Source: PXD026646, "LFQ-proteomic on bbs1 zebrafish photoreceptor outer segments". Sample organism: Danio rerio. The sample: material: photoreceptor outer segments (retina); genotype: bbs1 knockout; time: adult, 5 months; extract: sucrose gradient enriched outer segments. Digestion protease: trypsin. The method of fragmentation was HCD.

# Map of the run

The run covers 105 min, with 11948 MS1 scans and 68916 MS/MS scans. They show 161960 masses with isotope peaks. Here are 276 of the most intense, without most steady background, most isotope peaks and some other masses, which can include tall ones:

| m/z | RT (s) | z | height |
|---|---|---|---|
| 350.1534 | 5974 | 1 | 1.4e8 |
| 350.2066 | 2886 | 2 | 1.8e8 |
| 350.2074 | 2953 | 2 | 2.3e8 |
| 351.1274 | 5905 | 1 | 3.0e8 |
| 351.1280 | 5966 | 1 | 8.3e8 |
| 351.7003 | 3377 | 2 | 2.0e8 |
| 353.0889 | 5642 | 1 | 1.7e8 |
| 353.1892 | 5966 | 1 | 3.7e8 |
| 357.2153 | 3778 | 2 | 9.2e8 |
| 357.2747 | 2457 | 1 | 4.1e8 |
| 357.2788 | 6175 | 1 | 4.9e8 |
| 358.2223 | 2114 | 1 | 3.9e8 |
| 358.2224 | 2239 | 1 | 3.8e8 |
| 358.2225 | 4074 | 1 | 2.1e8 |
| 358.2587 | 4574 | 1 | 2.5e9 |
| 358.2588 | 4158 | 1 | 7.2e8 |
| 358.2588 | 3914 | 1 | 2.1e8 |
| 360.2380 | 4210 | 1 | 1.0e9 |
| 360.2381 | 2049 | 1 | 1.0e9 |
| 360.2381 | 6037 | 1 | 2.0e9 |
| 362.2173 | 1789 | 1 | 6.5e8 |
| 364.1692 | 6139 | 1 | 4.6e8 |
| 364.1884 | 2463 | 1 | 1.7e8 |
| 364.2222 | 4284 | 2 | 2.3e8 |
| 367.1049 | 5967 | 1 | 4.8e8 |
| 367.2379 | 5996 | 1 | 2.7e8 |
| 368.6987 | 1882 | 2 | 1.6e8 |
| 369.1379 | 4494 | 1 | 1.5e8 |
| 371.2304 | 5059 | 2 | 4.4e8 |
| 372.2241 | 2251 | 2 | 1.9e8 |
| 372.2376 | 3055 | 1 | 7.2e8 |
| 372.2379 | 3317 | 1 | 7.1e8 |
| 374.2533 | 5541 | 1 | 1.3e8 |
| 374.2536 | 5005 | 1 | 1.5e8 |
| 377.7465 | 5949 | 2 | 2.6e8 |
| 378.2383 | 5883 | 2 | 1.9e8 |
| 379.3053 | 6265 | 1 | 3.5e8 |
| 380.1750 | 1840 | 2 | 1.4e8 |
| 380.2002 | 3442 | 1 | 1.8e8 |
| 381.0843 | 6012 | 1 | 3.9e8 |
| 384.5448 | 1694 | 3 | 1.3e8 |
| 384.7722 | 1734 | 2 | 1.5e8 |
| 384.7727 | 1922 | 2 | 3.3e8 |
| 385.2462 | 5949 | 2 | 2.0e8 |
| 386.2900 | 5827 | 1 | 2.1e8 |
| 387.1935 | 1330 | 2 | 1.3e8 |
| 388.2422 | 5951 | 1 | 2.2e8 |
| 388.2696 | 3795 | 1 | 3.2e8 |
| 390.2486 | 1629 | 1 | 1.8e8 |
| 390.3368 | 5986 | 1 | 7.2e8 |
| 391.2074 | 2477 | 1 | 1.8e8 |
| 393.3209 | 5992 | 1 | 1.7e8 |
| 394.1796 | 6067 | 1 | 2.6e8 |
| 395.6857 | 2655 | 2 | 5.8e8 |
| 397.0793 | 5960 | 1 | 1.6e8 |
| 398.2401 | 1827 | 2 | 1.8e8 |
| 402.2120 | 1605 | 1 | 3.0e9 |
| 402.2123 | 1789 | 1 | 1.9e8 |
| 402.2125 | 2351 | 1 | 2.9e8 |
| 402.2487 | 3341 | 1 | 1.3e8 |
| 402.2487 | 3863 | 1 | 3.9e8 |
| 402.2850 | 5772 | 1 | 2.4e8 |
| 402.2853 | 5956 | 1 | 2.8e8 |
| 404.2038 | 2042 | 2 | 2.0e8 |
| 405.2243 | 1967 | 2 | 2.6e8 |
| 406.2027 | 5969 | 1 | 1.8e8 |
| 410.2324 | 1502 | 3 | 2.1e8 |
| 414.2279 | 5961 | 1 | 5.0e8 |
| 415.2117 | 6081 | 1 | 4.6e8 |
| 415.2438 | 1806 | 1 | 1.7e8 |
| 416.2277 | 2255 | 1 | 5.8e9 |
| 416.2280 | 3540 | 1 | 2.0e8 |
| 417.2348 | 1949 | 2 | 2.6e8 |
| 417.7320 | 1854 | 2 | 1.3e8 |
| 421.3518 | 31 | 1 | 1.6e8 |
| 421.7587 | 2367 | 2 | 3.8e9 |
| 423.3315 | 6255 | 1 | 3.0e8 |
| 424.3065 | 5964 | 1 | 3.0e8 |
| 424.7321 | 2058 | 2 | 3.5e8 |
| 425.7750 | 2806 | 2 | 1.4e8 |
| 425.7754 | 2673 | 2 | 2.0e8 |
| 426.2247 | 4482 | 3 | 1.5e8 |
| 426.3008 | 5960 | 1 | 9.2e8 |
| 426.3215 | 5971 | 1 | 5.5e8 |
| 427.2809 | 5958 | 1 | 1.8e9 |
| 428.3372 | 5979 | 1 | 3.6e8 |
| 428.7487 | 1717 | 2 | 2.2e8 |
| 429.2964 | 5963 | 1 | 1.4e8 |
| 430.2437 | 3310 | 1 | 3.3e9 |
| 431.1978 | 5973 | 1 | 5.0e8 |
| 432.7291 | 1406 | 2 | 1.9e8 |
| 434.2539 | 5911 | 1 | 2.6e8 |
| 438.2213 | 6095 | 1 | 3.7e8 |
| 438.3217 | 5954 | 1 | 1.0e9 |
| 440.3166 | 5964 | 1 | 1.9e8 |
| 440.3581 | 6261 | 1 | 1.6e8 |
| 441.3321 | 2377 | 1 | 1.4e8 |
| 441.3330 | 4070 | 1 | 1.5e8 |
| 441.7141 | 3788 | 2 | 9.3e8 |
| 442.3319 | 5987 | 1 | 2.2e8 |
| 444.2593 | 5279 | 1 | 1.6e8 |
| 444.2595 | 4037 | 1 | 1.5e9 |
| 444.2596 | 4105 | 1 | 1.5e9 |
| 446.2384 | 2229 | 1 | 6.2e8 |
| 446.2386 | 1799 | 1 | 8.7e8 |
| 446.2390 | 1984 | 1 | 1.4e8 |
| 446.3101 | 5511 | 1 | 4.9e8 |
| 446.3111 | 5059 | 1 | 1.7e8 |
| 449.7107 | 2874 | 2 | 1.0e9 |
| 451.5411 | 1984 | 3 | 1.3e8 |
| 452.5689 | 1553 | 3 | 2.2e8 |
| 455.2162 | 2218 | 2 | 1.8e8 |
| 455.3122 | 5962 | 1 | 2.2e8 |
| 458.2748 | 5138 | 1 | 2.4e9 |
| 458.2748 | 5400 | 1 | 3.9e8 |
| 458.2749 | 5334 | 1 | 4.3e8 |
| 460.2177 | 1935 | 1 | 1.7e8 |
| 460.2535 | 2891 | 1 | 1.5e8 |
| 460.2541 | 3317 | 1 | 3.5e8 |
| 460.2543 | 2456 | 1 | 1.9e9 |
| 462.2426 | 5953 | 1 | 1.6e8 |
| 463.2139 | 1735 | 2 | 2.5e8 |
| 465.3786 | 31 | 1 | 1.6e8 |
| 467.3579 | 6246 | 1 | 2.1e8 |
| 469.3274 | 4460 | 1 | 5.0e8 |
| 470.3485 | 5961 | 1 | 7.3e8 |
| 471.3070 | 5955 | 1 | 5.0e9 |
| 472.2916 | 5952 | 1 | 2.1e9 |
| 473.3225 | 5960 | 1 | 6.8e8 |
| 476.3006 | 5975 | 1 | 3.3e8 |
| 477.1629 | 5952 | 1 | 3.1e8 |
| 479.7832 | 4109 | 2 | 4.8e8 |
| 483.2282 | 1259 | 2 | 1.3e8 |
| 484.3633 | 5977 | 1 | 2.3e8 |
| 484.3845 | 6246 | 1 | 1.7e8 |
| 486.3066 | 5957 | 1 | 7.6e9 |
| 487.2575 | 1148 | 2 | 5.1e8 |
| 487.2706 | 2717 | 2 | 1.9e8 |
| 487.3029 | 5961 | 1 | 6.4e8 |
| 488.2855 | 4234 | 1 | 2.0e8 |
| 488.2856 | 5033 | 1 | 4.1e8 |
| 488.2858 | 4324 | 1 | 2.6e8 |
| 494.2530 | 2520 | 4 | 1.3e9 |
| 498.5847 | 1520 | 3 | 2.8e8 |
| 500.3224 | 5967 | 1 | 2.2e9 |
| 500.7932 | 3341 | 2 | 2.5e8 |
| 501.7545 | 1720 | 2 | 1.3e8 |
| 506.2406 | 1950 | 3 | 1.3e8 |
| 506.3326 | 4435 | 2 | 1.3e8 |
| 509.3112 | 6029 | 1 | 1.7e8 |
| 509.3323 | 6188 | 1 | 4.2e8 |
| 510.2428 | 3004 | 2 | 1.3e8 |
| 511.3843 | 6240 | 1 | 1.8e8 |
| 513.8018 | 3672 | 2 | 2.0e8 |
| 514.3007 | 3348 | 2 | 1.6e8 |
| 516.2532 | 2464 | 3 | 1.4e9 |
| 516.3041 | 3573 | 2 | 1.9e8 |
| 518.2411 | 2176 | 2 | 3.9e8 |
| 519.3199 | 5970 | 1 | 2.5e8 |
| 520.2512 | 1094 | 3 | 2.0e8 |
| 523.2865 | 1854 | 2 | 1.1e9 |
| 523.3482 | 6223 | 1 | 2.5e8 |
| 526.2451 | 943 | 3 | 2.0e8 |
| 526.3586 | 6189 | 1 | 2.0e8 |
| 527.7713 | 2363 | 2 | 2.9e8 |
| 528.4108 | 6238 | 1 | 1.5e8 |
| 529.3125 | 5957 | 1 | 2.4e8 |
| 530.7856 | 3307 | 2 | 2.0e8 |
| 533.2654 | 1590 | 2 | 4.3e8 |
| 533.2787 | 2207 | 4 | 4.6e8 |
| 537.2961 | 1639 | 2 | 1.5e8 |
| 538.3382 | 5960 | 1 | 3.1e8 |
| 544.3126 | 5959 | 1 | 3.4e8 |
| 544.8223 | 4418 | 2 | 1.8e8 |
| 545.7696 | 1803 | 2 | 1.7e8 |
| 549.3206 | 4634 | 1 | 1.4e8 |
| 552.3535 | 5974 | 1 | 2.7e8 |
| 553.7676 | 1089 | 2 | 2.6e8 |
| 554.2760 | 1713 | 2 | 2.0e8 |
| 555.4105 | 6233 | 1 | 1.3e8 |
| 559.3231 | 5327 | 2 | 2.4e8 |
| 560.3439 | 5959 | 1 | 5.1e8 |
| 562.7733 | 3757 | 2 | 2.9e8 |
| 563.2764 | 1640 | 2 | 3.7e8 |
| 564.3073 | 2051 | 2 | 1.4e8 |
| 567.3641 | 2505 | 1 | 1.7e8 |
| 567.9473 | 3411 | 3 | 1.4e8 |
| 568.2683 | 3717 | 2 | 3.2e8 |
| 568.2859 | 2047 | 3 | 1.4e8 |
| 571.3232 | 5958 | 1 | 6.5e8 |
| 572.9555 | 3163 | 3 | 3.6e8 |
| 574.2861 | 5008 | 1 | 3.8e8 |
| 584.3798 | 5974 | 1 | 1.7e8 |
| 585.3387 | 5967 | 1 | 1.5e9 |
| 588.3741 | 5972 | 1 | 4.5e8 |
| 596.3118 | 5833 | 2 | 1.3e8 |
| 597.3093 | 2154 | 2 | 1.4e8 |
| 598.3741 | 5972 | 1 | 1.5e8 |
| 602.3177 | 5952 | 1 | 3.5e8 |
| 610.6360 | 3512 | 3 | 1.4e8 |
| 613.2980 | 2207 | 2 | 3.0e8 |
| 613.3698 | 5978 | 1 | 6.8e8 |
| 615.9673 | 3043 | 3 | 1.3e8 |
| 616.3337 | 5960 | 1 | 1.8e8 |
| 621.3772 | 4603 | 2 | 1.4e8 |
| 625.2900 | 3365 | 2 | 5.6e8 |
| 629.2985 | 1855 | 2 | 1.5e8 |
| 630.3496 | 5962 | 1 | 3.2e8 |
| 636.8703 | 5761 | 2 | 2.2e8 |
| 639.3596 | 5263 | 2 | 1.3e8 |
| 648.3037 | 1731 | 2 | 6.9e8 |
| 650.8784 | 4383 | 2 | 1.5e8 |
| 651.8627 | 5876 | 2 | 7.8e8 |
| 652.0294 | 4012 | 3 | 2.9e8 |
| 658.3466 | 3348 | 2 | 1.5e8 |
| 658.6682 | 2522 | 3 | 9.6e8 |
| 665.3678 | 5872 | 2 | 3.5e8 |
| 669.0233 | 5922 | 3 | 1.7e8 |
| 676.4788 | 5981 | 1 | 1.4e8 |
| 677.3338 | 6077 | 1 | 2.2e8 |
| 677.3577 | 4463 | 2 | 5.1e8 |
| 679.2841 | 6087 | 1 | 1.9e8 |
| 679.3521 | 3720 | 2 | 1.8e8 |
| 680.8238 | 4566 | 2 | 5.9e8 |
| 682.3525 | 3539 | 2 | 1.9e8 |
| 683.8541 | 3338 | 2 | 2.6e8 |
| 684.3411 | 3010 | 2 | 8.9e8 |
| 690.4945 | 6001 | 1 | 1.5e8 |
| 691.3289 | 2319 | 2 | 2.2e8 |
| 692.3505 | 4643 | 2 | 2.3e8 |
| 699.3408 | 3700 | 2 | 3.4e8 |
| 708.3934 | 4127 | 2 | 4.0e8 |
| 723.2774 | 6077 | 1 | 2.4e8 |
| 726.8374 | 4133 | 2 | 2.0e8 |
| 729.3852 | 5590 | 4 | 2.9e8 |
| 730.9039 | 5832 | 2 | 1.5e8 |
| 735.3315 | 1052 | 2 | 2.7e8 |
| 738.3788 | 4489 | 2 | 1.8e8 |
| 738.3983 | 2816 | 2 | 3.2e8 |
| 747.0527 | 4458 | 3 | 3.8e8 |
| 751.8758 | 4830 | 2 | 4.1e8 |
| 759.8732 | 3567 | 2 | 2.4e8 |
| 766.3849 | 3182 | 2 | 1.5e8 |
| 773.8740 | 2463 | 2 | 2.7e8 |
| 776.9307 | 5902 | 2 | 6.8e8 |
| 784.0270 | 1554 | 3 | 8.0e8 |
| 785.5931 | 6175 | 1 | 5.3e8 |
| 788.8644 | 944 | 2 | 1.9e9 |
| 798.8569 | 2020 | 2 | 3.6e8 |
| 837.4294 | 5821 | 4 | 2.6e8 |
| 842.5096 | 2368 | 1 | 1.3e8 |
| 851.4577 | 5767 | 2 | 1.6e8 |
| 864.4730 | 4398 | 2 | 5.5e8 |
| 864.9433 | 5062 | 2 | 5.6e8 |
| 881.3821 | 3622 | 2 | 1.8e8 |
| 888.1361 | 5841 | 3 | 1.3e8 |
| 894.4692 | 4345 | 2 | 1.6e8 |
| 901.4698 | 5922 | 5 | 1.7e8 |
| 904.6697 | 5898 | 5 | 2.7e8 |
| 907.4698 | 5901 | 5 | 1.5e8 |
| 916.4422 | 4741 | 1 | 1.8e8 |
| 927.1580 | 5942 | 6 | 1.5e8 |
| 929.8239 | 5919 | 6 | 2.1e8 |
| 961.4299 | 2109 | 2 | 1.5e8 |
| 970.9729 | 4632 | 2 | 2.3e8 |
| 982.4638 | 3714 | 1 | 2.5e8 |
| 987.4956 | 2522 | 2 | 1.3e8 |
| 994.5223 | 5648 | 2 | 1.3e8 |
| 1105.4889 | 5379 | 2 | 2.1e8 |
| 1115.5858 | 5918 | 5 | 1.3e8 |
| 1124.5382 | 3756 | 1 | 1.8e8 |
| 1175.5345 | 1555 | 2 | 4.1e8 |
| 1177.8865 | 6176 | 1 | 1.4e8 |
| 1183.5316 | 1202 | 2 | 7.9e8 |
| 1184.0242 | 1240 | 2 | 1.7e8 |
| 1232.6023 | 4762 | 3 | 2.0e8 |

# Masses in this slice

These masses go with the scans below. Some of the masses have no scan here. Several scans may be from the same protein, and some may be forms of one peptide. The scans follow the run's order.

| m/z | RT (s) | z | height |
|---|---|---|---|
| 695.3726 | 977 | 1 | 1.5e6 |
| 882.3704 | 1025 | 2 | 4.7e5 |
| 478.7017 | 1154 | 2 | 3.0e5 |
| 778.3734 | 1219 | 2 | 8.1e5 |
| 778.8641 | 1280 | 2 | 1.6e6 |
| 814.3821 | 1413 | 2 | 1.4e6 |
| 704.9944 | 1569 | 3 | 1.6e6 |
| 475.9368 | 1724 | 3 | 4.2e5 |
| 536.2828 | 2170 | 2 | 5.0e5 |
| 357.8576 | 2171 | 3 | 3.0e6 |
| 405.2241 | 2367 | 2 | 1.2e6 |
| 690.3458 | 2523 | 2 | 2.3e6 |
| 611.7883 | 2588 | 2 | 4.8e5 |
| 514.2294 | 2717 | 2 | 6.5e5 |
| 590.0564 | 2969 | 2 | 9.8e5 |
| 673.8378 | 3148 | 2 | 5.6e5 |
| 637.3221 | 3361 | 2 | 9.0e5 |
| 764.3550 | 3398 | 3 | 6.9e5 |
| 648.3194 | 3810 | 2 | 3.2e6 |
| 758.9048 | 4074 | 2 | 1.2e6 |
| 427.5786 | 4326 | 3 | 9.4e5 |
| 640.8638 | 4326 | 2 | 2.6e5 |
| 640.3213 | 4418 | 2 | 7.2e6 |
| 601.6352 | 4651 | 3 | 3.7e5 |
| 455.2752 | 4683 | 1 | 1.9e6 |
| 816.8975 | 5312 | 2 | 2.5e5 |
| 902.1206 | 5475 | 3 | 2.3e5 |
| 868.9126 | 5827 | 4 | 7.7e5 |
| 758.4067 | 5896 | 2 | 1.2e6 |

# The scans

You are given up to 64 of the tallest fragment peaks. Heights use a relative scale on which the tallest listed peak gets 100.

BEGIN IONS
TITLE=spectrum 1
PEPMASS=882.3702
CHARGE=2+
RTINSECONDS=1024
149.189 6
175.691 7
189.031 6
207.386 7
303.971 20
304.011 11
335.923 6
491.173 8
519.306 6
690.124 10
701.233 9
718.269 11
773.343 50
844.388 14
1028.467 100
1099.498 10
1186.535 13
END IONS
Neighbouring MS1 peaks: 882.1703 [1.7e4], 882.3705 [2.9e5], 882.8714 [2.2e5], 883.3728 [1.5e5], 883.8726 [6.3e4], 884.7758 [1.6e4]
Candidate peptides:
* NSSDSSSAPSAPNQDDGK, probability 90%
From: Neural cell adhesion molecule 1a isoform X1 (ncam1a, A0AB32TEP5)
What each peak is: 773.343 -> y7+, 844.388 -> y8+, 1028.467 -> y10+, 1099.498 -> y11+, 1186.535 -> y12+, 491.173 -> b5+, 718.269 -> b8-H2O+

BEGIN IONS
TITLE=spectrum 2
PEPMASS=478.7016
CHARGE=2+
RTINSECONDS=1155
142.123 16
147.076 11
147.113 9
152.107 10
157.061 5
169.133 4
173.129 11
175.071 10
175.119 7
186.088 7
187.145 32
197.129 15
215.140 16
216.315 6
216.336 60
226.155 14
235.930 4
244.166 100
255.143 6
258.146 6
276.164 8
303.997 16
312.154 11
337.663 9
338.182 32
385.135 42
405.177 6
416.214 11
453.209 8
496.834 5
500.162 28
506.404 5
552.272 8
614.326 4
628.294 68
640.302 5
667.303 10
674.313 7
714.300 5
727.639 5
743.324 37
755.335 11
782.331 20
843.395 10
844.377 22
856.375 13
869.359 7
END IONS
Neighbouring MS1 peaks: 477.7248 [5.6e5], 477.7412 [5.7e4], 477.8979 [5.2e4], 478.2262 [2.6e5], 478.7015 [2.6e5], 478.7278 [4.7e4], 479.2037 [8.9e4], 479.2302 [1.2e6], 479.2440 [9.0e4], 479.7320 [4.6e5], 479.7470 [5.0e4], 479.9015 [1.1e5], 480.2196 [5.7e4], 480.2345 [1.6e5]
Candidate peptides:
* SSDDVDYR, probability 99%
From: DmX-like protein 2 (dmxl2, U5U756)
What each peak is: 175.119 -> y1+, 338.182 -> y2+, 453.209 -> y3+, 552.272 -> y4+, 667.303 -> y5+, 782.331 -> y6+, 869.359 -> y7+, 175.071 -> b2+, 157.061 -> b2-H2O+, 147.076 -> a2+

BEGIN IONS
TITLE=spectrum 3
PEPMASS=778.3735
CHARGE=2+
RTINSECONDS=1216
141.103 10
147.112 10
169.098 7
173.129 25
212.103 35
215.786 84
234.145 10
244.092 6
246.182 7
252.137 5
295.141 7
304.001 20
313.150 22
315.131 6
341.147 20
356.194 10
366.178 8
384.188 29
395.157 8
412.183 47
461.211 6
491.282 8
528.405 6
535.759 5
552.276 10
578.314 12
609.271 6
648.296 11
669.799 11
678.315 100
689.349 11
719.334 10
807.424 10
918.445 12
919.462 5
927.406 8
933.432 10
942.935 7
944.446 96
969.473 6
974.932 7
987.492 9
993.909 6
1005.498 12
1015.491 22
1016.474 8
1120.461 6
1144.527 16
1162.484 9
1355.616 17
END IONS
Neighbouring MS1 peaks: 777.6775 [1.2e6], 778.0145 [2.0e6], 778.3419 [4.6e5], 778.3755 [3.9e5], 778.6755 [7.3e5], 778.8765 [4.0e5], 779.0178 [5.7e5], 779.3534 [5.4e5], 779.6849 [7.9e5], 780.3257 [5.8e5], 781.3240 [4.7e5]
Candidate peptides:
* TVPNEAPQANGNESK, probability 99%
From: Neural cell adhesion molecule 1a isoform X1 (ncam1a, A0AB32TEP5)
What each peak is: 147.112 -> y1+, 234.145 -> y2+, 648.296 -> y6+, 719.334 -> y7+, 944.446 -> y9+, 1015.491 -> y10+, 1144.527 -> y11+, 1355.616 -> y13+, 678.315 -> y13++, 669.799 -> y13-NH3++, 173.129 -> a2+, 141.103 -> int AP-CO, 169.098 -> int AP, 212.103 -> int PN, 244.092 -> int NE, 315.131 -> int NEA, 341.147 -> int PNE, 412.183 -> int PNEA

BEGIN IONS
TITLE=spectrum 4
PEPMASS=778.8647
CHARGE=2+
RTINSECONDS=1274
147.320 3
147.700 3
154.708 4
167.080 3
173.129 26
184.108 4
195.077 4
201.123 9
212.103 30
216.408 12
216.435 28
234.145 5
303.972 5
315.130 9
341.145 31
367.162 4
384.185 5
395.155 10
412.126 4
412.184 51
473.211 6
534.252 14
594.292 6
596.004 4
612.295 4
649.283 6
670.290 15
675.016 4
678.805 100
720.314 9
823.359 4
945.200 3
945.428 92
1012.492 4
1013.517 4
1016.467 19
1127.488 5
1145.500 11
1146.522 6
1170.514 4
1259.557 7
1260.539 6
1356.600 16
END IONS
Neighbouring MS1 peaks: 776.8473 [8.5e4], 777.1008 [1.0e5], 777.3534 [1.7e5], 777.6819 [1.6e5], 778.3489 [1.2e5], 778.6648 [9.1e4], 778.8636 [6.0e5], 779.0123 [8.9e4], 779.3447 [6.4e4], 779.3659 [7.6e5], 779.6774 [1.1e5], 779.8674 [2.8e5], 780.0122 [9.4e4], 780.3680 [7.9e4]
Relative to scan 3, the neutral mass is about 0.98 Da heavier. Shared peaks include that scan's y2+. Moved by the same mass: that scan's y6+ to 649.283, y7+ to 720.314, y9+ to 945.428, y10+ to 1016.467, y11+ to 1145.500.
Candidate peptides:
* TVPNEAPQAN(deam)GNESK, probability 99%
From: Neural cell adhesion molecule 1a isoform X1 (ncam1a, A0AB32TEP5)
What each peak is: 234.145 -> y2+, 534.252 -> y5+, 649.283 -> y6+, 720.314 -> y7+, 945.428 -> y9+, 473.211 -> y9++, 1016.467 -> y10+, 1145.500 -> y11+, 1259.557 -> y12+, 1356.600 -> y13+, 678.805 -> y13++, 201.123 -> b2+, 612.295 -> b6+, 1127.488 -> y11-H2O+, 670.290 -> y13-NH3++, 594.292 -> b6-H2O+, 173.129 -> a2+, 184.108 -> int PN-CO, 212.103 -> int PN, 315.130 -> int NEA, 341.145 -> int PNE, 412.184 -> int PNEA

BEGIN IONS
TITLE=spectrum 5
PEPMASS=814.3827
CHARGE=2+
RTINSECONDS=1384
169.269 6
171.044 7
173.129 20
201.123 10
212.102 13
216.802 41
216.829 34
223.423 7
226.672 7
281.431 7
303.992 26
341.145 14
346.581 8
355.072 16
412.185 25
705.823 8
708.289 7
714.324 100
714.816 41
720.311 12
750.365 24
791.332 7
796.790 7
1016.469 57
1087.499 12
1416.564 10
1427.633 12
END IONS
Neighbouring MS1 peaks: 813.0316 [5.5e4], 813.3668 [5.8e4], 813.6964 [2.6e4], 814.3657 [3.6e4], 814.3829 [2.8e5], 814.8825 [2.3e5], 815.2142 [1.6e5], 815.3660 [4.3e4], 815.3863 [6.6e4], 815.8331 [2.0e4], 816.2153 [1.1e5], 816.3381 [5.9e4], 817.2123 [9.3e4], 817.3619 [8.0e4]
Against scan 4, this peptide measures about 71.04 Da heavier. Recurring here: that scan's b2+. Shifted by that mass, divided by the ion's charge: scan 4's y6+ to 720.311 (y7+ here), y9+ to 1016.469 (y10+ here), y10+ to 1087.499 (y11+ here), y13+ to 1427.633 (y14+ here), y13++ to 714.324 (y14++ here).
Candidate peptides:
* TVPNEAPQAN(deam)GNESKA, probability 65%
* TVPNEAPQANGN(deam)ESKA, probability 15%
Too few site-determining ions to place the modification firmly.
From: Neural cell adhesion molecule 1a isoform X1 (ncam1a, A0AB32TEP5), if the peptide is right
What each peak is, taking the likeliest candidate: 720.311 -> y7+, 1016.469 -> y10+, 1087.499 -> y11+, 1427.633 -> y14+, 714.324 -> y14++, 201.123 -> b2+, 173.129 -> a2+, 212.102 -> int PN, 341.145 -> int PNE, 412.185 -> int PNEA

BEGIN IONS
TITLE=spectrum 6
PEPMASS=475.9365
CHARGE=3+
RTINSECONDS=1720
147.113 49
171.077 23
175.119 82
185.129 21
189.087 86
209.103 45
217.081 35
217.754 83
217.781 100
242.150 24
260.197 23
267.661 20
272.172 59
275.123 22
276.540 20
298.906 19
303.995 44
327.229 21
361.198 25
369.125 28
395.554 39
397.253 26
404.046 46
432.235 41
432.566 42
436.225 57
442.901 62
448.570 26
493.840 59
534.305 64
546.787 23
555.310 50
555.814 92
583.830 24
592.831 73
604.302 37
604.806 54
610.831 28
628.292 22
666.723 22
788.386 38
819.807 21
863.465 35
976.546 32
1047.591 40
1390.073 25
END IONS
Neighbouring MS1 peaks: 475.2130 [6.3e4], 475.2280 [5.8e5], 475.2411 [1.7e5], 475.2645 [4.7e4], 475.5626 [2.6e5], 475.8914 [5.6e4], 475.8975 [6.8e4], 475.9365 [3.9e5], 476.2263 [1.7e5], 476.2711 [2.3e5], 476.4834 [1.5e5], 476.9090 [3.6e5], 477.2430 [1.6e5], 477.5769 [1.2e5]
Candidate peptides:
* IQHALESIHHLK, probability 99%
From: DmX-like protein 2 (dmxl2, U5U756)
What each peak is: 147.113 -> y1+, 260.197 -> y2+, 397.253 -> y3+, 534.305 -> y4+, 267.661 -> y4++, 863.465 -> y7+, 432.235 -> y7++, 976.546 -> y8+, 1047.591 -> y9+, 592.831 -> y10++, 395.554 -> y10+++, 242.150 -> b2+, 583.830 -> y10-H2O++, 361.198 -> b3-H2O+

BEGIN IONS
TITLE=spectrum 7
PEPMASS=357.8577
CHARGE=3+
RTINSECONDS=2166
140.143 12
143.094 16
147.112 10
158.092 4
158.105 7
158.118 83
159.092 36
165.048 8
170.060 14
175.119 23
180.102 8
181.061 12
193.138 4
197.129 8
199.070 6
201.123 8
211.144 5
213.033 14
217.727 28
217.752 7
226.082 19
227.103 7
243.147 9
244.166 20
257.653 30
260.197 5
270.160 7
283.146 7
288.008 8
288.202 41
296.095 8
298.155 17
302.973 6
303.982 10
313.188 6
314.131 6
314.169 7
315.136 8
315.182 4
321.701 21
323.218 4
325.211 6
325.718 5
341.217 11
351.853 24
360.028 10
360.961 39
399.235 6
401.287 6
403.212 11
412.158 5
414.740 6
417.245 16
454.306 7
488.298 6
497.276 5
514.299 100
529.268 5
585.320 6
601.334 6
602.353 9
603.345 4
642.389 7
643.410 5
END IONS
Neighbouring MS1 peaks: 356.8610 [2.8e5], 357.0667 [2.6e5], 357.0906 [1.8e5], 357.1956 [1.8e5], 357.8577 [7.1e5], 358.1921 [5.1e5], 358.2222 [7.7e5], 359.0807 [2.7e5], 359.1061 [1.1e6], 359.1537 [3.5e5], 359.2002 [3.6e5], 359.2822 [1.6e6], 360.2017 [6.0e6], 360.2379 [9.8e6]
Candidate peptides:
* QDWKPEIR, probability 99%
From: Neural cell adhesion molecule 1a isoform X1 (ncam1a, A0AB32TEP5)
What each peak is: 175.119 -> y1+, 288.202 -> y2+, 417.245 -> y3+, 514.299 -> y4+, 257.653 -> y4++, 642.389 -> y5+, 321.701 -> y5++, 414.740 -> y6++, 158.092 -> y1-NH3+, 399.235 -> y3-H2O+, 497.276 -> y4-NH3+, 313.188 -> y5-NH3++, 226.082 -> b2-H2O+, 412.158 -> b3-H2O+, 351.853 -> precursor-H2O+++, 227.103 -> int PE, 315.182 -> int WK, 159.092 -> immonium W

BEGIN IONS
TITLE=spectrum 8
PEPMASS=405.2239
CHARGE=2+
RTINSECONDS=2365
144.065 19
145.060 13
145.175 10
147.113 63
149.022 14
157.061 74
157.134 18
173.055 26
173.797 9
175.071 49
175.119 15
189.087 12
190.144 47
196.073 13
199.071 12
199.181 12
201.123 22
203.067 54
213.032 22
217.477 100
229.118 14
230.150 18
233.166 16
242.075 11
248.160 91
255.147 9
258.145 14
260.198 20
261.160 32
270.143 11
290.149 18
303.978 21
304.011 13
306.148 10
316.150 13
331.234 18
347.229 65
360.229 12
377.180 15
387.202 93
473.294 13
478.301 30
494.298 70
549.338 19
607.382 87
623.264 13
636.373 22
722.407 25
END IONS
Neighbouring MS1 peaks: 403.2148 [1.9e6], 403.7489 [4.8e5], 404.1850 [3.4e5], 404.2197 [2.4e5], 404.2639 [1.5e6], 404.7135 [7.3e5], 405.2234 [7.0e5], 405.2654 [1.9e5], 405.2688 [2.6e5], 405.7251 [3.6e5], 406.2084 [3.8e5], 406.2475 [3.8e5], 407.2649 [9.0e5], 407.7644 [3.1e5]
Candidate peptides:
* SDLFVTK, probability 99%
From: DmX-like protein 2 (dmxl2, U5U756)
What each peak is: 147.113 -> y1+, 248.160 -> y2+, 347.229 -> y3+, 494.298 -> y4+, 607.382 -> y5+, 722.407 -> y6+, 203.067 -> b2+, 316.150 -> b3+, 230.150 -> y2-H2O+, 175.071 -> a2+, 360.229 -> int LFV
Probable second peptide in the scan: DGSAFALK/2 at m/z 404.71, with 173.055 -> b2+, 260.198 -> y2+, 331.234 -> y3+, 478.301 -> y4+, 549.338 -> y5+, 636.373 -> y6+

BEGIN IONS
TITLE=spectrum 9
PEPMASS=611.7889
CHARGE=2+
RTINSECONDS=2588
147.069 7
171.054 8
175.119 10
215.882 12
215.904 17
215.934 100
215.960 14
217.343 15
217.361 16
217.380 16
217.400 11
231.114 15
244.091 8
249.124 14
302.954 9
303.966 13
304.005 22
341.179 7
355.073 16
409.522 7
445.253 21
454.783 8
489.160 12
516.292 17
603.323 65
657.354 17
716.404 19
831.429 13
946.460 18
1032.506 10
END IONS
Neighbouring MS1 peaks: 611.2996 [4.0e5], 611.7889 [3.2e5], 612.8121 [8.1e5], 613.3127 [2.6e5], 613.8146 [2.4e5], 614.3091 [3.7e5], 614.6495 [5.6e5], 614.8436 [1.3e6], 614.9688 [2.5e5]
Candidate peptides:
* EFDDLSAAAQR, probability 99%
From: Sarcoplasmic/endoplasmic reticulum calcium ATPase 2b isoform X1 (atp2a2b, A0ACD6B7I4)
What each peak is: 175.119 -> y1+, 445.253 -> y4+, 516.292 -> y5+, 603.323 -> y6+, 716.404 -> y7+, 831.429 -> y8+, 946.460 -> y9+, 489.160 -> b4-H2O+, 249.124 -> a2+

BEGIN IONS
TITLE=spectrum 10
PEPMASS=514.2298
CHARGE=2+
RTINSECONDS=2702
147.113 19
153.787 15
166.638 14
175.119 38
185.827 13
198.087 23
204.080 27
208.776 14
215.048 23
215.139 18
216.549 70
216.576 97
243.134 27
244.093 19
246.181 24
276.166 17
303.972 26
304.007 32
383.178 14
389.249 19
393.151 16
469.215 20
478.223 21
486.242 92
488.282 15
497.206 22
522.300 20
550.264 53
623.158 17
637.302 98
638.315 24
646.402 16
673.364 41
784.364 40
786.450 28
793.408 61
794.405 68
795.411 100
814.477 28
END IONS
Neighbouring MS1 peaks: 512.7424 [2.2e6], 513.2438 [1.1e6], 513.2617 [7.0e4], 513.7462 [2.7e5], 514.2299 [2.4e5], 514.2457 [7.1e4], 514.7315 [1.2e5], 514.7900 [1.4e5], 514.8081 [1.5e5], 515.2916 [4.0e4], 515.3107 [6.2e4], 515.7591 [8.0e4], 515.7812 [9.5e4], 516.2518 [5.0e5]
Candidate peptides: unidentified

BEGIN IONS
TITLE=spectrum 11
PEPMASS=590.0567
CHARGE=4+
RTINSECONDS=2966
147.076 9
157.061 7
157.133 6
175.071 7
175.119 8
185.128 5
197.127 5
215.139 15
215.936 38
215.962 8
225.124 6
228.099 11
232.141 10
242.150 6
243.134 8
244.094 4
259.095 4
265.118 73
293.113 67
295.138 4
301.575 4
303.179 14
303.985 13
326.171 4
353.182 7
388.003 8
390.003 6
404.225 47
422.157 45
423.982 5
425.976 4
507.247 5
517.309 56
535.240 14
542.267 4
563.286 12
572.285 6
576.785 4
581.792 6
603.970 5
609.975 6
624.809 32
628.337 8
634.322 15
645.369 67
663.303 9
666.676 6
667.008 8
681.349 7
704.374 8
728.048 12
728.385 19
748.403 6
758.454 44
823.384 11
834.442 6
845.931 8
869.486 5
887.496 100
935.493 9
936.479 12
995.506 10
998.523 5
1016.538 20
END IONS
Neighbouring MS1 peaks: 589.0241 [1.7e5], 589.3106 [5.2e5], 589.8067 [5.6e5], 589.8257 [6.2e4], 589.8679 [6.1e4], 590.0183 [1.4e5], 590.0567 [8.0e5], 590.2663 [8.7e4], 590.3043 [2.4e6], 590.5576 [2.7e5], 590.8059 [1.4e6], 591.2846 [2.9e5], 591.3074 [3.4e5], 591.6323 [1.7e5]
Candidate peptides:
* SSALVAHTEVLPSQLGSHETHR at M+1, probability 99%
From: DmX-like protein 2 (dmxl2, U5U756)
What each peak is: 175.119 -> y1+, 542.267 -> y4+, 823.384 -> y7+, 936.479 -> y8+, 624.809 -> y11++, 681.349 -> y12++, 845.931 -> y15++, 609.975 -> y16+++, 666.676 -> y18+++, 704.374 -> y19+++, 175.071 -> b2+, 995.506 -> b10+, 728.048 -> b21+++, 157.061 -> b2-H2O+, 228.099 -> b3-H2O+, 147.076 -> a2+, 667.008 -> y18+++ iso1, 728.385 -> b21+++ iso1

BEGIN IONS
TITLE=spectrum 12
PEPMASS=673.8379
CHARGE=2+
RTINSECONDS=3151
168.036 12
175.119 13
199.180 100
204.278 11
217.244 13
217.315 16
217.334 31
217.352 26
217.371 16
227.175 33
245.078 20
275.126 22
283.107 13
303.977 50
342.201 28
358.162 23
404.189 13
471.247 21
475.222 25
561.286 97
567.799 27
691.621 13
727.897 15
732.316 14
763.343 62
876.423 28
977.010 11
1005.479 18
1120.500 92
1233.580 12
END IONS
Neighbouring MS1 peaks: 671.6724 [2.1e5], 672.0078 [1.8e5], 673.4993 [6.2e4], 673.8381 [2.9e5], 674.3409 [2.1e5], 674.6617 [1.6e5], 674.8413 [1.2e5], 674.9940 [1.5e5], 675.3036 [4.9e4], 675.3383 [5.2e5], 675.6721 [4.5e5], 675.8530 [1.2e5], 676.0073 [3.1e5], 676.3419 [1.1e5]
Candidate peptides:
* LLDELSDPETSK, probability 99%
From: DmX-like protein 2 (dmxl2, U5U756)
What each peak is: 561.286 -> y5+, 763.343 -> y7+, 876.423 -> y8+, 1005.479 -> y9+, 1120.500 -> y10+, 1233.580 -> y11+, 227.175 -> b2+, 342.201 -> b3+, 471.247 -> b4+, 199.180 -> a2+, 245.078 -> int DE, 358.162 -> int LDE

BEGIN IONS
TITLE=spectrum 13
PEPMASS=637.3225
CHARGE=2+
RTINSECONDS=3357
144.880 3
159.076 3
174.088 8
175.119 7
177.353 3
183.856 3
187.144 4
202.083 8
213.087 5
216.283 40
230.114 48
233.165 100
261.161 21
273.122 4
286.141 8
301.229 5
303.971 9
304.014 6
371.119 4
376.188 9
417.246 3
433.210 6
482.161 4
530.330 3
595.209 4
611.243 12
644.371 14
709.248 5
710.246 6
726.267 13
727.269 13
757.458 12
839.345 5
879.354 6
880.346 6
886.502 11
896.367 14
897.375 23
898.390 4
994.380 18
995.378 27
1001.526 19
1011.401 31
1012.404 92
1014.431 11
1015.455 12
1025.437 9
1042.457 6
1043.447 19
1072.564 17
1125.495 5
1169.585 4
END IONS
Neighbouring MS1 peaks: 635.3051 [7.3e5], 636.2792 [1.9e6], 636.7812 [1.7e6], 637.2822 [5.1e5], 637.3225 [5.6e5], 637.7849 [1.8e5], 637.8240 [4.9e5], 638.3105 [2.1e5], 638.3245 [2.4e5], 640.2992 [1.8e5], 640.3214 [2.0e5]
Candidate peptides:
* NSADEINLIER, probability 99%
From: DmX-like protein 2 (dmxl2, U5U756)
What each peak is: 175.119 -> y1+, 417.246 -> y3+, 530.330 -> y4+, 644.371 -> y5+, 757.458 -> y6+, 886.502 -> y7+, 1001.526 -> y8+, 1072.564 -> y9+, 202.083 -> b2+, 273.122 -> b3+, 371.119 -> b4-NH3+, 174.088 -> a2+

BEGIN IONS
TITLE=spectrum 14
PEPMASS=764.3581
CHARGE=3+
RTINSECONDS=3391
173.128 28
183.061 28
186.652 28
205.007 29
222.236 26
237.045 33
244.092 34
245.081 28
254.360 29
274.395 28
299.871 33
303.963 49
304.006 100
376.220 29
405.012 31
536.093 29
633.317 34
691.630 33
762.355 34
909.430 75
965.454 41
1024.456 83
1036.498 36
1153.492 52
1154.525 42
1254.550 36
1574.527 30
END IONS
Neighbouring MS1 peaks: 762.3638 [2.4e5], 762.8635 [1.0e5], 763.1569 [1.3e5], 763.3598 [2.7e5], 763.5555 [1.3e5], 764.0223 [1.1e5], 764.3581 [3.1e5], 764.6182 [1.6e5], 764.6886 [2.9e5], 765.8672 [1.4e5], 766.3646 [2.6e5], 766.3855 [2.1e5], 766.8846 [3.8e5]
Candidate peptides:
* LSEQHLEQATEDFEQEGTAK at M+1, probability 90%
From: DmX-like protein 2 (dmxl2, U5U756)
What each peak is: 376.220 -> y4+, 633.317 -> y6+, 762.355 -> y7+, 909.430 -> y8+, 1024.456 -> y9+, 1153.492 -> y10+, 1254.550 -> y11+, 965.454 -> b8+, 1036.498 -> b9+, 173.128 -> a2+

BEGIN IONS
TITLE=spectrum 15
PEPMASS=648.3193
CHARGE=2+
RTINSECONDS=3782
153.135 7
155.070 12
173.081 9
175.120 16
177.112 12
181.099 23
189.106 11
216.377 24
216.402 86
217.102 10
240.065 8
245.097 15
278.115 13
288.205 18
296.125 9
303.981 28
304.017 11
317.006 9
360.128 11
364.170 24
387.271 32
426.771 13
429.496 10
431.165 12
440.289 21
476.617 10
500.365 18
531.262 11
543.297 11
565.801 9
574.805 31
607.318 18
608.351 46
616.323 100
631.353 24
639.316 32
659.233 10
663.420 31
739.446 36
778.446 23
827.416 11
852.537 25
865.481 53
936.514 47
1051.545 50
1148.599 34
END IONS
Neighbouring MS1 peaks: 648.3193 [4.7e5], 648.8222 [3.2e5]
Candidate peptides:
* M(ox)PDASDYIVLR, probability 99%
From: Neural cell adhesion molecule 1a isoform X1 (ncam1a, A0AB32TEP5)
What each peak is: 175.120 -> y1+, 288.205 -> y2+, 387.271 -> y3+, 500.365 -> y4+, 663.420 -> y5+, 778.446 -> y6+, 865.481 -> y7+, 936.514 -> y8+, 1051.545 -> y9+, 1148.599 -> y10+, 574.805 -> y10++, 245.097 -> b2+, 360.128 -> b3+, 431.165 -> b4+, 565.801 -> y10-H2O++, 181.099 -> b2-CH4SO+, 296.125 -> b3-CH4SO+, 217.102 -> a2+, 616.323 -> precursor-CH4SO++, 639.316 -> precursor-H2O++

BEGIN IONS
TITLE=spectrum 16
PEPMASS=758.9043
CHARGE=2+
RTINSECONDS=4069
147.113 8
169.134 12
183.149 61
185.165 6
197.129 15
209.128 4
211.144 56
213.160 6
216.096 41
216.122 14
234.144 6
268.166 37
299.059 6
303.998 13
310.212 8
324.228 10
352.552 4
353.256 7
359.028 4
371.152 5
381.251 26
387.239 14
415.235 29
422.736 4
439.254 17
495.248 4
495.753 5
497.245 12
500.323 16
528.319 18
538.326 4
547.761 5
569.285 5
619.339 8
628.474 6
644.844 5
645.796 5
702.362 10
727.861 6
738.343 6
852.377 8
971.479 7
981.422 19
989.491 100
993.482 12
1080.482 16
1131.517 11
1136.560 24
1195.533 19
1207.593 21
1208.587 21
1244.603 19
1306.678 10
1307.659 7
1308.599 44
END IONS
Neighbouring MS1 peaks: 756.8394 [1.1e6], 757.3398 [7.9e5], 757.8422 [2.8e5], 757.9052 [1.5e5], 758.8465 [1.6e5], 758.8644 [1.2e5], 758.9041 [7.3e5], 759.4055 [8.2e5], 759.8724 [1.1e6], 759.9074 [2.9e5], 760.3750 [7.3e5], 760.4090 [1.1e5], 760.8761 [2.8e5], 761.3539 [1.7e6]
Candidate peptides:
* IPVAFPTGDANSLSK, probability 99%
From: DmX-like protein 2 (dmxl2, U5U756)
What each peak is: 147.113 -> y1+, 234.144 -> y2+, 619.339 -> y6+, 989.491 -> y10+, 495.248 -> y10++, 1136.560 -> y11+, 1207.593 -> y12+, 1306.678 -> y13+, 702.362 -> y14++, 211.144 -> b2+, 310.212 -> b3+, 381.251 -> b4+, 528.319 -> b5+, 971.479 -> y10-H2O+, 183.149 -> a2+, 353.256 -> a4+, 500.323 -> a5+, 169.134 -> int PV-CO, 197.129 -> int PV, 268.166 -> int PVA, 415.235 -> int PVAF, 1208.587 -> y12+ iso1
Probable second peptide in the scan: PIIDVENM(ox)TDLDK/2 at m/z 759.87, with 324.228 -> b3+, 439.254 -> b4+, 538.326 -> b5+, 852.377 -> y7+, 981.422 -> y8+, 1080.482 -> y9+, 1308.599 -> y11+

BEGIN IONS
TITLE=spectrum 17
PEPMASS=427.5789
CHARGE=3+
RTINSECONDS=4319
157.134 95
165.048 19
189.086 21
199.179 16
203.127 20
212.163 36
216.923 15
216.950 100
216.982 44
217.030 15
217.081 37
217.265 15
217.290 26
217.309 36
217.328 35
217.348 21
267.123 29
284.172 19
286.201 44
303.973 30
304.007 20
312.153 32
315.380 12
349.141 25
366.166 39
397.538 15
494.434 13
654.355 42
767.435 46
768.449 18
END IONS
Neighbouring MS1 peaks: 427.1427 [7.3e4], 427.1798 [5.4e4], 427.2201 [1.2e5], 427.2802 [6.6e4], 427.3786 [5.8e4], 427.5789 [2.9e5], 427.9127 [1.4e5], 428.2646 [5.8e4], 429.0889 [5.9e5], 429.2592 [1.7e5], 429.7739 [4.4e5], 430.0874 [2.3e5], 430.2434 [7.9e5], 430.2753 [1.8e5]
Candidate peptides:
* ALDTLLEQIHK, probability 90%
From: DmX-like protein 2 (dmxl2, U5U756)
What each peak is: 284.172 -> y2+, 654.355 -> y5+, 767.435 -> y6+, 157.134 -> a2+

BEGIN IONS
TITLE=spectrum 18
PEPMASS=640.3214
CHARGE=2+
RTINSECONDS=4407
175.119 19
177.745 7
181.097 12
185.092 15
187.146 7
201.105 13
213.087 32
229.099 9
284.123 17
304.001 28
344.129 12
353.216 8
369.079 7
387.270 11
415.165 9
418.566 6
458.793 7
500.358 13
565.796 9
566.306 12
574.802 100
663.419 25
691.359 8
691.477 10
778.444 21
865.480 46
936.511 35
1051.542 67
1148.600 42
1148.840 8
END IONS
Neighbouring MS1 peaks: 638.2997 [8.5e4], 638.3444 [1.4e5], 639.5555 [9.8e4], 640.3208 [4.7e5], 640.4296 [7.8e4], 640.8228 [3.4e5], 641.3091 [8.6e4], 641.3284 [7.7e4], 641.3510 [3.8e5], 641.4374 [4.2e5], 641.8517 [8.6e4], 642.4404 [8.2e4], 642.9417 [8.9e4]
Relative to scan 15, the neutral mass is about 16.00 Da lighter. The peaks in common include scan 15's y4+, y5+, y6+, y7+, y8+, y9+, y10+ and y10++. Shifted by that mass: scan 15's b2+ to 229.099, b3+ to 344.129, b4+ to 415.165.
Candidate peptides:
* MPDASDYIVLR, probability 99%
From: Neural cell adhesion molecule 1a isoform X1 (ncam1a, A0AB32TEP5)
What each peak is: 175.119 -> y1+, 387.270 -> y3+, 500.358 -> y4+, 663.419 -> y5+, 778.444 -> y6+, 865.480 -> y7+, 936.511 -> y8+, 1051.542 -> y9+, 1148.600 -> y10+, 574.802 -> y10++, 229.099 -> b2+, 344.129 -> b3+, 415.165 -> b4+, 565.796 -> y10-H2O++, 201.105 -> a2+, 185.092 -> int PD-CO, 213.087 -> int PD, 284.123 -> int PDA

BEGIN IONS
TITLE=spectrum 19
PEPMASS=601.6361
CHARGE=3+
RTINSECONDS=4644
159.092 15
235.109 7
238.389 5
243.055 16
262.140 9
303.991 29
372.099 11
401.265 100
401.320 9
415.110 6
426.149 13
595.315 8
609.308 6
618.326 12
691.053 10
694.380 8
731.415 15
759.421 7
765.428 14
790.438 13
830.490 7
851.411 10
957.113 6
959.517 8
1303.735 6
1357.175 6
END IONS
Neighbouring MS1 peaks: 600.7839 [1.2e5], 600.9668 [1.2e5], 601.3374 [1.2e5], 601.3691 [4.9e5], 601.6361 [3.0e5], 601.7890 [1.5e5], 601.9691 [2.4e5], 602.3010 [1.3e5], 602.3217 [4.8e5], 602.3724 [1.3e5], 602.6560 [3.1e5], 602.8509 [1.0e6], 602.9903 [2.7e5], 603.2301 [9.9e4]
Candidate peptides:
* HVDGSLNQWAVTFAEK at M+1, probability 90%
From: DmX-like protein 2 (dmxl2, U5U756)
What each peak is: 595.315 -> y5+, 694.380 -> y6+, 765.428 -> y7+, 609.308 -> b6+, 851.411 -> b8+, 159.092 -> immonium W

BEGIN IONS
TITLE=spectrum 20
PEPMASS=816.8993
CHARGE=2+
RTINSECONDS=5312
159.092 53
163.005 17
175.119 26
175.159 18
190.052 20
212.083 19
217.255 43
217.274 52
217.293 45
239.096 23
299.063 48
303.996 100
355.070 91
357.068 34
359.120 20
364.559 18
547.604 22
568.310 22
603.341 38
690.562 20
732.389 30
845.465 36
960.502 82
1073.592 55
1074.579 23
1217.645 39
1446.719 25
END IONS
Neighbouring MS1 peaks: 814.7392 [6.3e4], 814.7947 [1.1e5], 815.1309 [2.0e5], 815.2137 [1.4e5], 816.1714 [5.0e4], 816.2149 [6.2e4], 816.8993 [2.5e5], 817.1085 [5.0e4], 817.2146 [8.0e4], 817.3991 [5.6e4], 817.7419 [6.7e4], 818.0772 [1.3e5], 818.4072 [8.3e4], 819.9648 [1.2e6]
Candidate peptides:
* WGGDGSLDLEDSLIR, probability 99%
From: DmX-like protein 2 (dmxl2, U5U756)
What each peak is: 175.119 -> y1+, 603.341 -> y5+, 732.389 -> y6+, 845.465 -> y7+, 960.502 -> y8+, 1073.592 -> y9+, 1217.645 -> y11+, 1446.719 -> y14+, 159.092 -> immonium W

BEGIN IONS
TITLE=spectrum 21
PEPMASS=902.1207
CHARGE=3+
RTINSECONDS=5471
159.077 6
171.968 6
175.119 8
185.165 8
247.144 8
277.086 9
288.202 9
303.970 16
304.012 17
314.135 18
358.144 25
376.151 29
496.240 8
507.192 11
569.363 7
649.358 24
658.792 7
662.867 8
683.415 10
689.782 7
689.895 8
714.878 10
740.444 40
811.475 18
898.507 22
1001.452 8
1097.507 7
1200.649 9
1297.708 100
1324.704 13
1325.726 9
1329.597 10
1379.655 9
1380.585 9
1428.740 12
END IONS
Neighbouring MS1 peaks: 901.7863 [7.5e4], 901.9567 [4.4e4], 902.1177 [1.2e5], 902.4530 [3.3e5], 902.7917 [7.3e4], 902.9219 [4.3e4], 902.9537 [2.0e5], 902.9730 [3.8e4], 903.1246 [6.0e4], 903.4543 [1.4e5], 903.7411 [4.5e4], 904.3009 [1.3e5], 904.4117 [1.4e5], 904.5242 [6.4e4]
Candidate peptides:
* FDGPPPNYINTYPTDLSAGGGPAILR at M+1, probability 90%
From: DmX-like protein 2 (dmxl2, U5U756)
What each peak is: 175.119 -> y1+, 288.202 -> y2+, 683.415 -> y7+, 740.444 -> y8+, 811.475 -> y9+, 898.507 -> y10+, 1324.704 -> y14+, 662.867 -> y14++, 1097.507 -> b10-H2O+, 314.135 -> int PTD

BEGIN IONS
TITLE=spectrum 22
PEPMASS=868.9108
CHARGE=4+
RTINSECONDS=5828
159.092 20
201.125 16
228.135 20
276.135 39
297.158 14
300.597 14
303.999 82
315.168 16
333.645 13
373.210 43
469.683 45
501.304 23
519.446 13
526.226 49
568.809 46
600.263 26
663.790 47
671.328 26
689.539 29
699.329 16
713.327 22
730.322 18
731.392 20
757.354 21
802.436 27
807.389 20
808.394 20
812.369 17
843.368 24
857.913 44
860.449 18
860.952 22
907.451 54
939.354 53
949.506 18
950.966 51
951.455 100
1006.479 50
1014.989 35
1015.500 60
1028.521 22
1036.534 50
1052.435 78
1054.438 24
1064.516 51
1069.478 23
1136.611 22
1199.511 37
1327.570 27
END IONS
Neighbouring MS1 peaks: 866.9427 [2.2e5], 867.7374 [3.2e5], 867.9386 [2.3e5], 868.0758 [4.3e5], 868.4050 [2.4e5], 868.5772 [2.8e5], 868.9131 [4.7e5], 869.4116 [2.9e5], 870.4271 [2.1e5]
Candidate peptides:
* QPEDHYADLFQVQSVTTDDFVSFATEKPEK at M+1, probability 85%
From: DmX-like protein 2 (dmxl2, U5U756)
What each peak is: 373.210 -> y3+, 501.304 -> y4+, 731.392 -> y6+, 802.436 -> y7+, 949.506 -> y8+, 1036.534 -> y9+, 807.389 -> y14++, 857.913 -> y15++, 907.451 -> y16++, 950.966 -> y17++, 1014.989 -> y18++, 1064.516 -> y19++, 1069.478 -> b9+, 1006.479 -> y18-NH3++, 939.354 -> b8-NH3+, 469.683 -> b8-H2O++, 1052.435 -> b9-NH3+, 526.226 -> b9-H2O++, 1199.511 -> b10-NH3+, 600.263 -> b10-NH3++, 1327.570 -> b11-NH3+, 663.790 -> b11-H2O++, 713.327 -> b12-H2O++, 201.125 -> int VT, 228.135 -> int QV, 276.135 -> int FQ, 297.158 -> int VQS-H2O, 315.168 -> int VQS, 1015.500 -> y18++ iso1

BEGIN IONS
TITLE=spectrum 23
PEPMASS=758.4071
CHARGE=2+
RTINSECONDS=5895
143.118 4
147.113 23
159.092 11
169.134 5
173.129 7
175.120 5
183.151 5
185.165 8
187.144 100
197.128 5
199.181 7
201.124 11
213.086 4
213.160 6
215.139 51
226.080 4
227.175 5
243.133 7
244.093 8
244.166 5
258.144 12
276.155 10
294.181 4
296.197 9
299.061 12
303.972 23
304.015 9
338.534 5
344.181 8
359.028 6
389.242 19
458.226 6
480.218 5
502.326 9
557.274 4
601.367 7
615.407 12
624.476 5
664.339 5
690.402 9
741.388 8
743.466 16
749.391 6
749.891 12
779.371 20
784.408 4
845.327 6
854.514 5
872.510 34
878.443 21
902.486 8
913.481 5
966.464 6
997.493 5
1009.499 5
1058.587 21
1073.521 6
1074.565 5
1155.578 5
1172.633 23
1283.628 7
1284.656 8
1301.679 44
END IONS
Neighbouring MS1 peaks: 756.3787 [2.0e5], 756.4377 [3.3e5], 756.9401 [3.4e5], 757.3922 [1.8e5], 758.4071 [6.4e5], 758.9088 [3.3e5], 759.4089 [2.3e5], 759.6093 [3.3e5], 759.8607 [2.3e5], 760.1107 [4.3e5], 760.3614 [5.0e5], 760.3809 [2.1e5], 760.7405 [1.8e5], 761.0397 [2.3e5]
Candidate peptides:
* TLENWEQLLLEK, probability 99%
From: DmX-like protein 2 (dmxl2, U5U756)
What each peak is: 147.113 -> y1+, 276.155 -> y2+, 389.242 -> y3+, 502.326 -> y4+, 615.407 -> y5+, 743.466 -> y6+, 872.510 -> y7+, 1058.587 -> y8+, 1172.633 -> y9+, 1301.679 -> y10+, 215.139 -> b2+, 344.181 -> b3+, 458.226 -> b4+, 258.144 -> y2-H2O+, 1284.656 -> y10-NH3+, 197.128 -> b2-H2O+, 187.144 -> a2+, 749.891 -> precursor-NH3++, 199.181 -> int LL-CO, 226.080 -> int EN-H2O, 227.175 -> int LL, 243.133 -> int LE, 244.093 -> int EN, 557.274 -> int WEQL, 159.092 -> immonium W

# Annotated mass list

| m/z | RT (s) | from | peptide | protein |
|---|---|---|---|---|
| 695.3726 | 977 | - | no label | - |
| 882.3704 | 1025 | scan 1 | NSSDSSSAPSAPNQDDGK | ncam1a |
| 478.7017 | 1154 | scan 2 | SSDDVDYR | dmxl2 |
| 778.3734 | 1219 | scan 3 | TVPNEAPQANGNESK | ncam1a |
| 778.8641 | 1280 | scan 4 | TVPNEAPQAN(deam)GNESK | ncam1a |
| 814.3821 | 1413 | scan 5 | TVPNEAPQAN(deam)GNESKA (uncertain) | ncam1a, if the peptide is right |
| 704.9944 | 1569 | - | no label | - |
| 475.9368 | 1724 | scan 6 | IQHALESIHHLK | dmxl2 |
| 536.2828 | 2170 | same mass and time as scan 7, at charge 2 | QDWKPEIR | ncam1a |
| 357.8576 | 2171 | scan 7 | QDWKPEIR | ncam1a |
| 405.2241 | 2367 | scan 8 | SDLFVTK | dmxl2 |
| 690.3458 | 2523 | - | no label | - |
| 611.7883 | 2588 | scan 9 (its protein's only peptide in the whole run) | EFDDLSAAAQR | atp2a2b (rests on one peptide) |
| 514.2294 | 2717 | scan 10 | no label | - |
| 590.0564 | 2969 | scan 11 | SSALVAHTEVLPSQLGSHETHR at M+1 | dmxl2 |
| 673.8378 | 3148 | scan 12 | LLDELSDPETSK | dmxl2 |
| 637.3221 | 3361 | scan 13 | NSADEINLIER | dmxl2 |
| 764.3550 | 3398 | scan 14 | LSEQHLEQATEDFEQEGTAK at M+1 | dmxl2 |
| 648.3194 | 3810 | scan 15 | M(ox)PDASDYIVLR | ncam1a |
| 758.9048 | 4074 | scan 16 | IPVAFPTGDANSLSK | dmxl2 |
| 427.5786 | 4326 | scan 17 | ALDTLLEQIHK | dmxl2 |
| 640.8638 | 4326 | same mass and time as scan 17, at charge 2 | ALDTLLEQIHK | dmxl2 |
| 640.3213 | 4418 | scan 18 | MPDASDYIVLR | ncam1a |
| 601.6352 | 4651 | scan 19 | HVDGSLNQWAVTFAEK at M+1 | dmxl2 |
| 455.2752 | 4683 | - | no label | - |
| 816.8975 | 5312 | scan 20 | WGGDGSLDLEDSLIR | dmxl2 |
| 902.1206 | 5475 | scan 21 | FDGPPPNYINTYPTDLSAGGGPAILR at M+1 | dmxl2 |
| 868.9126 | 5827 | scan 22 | QPEDHYADLFQVQSVTTDDFVSFATEKPEK at M+1 | dmxl2 |
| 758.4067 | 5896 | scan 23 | TLENWEQLLLEK | dmxl2 |

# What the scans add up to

- Scans 1, 3, 4, 7, 15 and 18: 4 peptides of Neural cell adhesion molecule 1a isoform X1 (ncam1a, A0AB32TEP5). These scans cover residues 650-668, 938-955 and 978-992 of its 993 residues. Scan 5 may belong here too.
- Scans 2, 6, 8, 11, 12, 13, 14, 16, 17, 19, 20, 21, 22 and 23: 14 peptides of DmX-like protein 2 (dmxl2, U5U756). These scans cover residues 305-316, 325-346, 414-433, 531-545, 603-618, 790-801, 1138-1144, 1454-1483, 1803-1813, 1865-1875, 2087-2101, 2540-2551, 2555-2580 and 2724-2731 of its 3050 residues.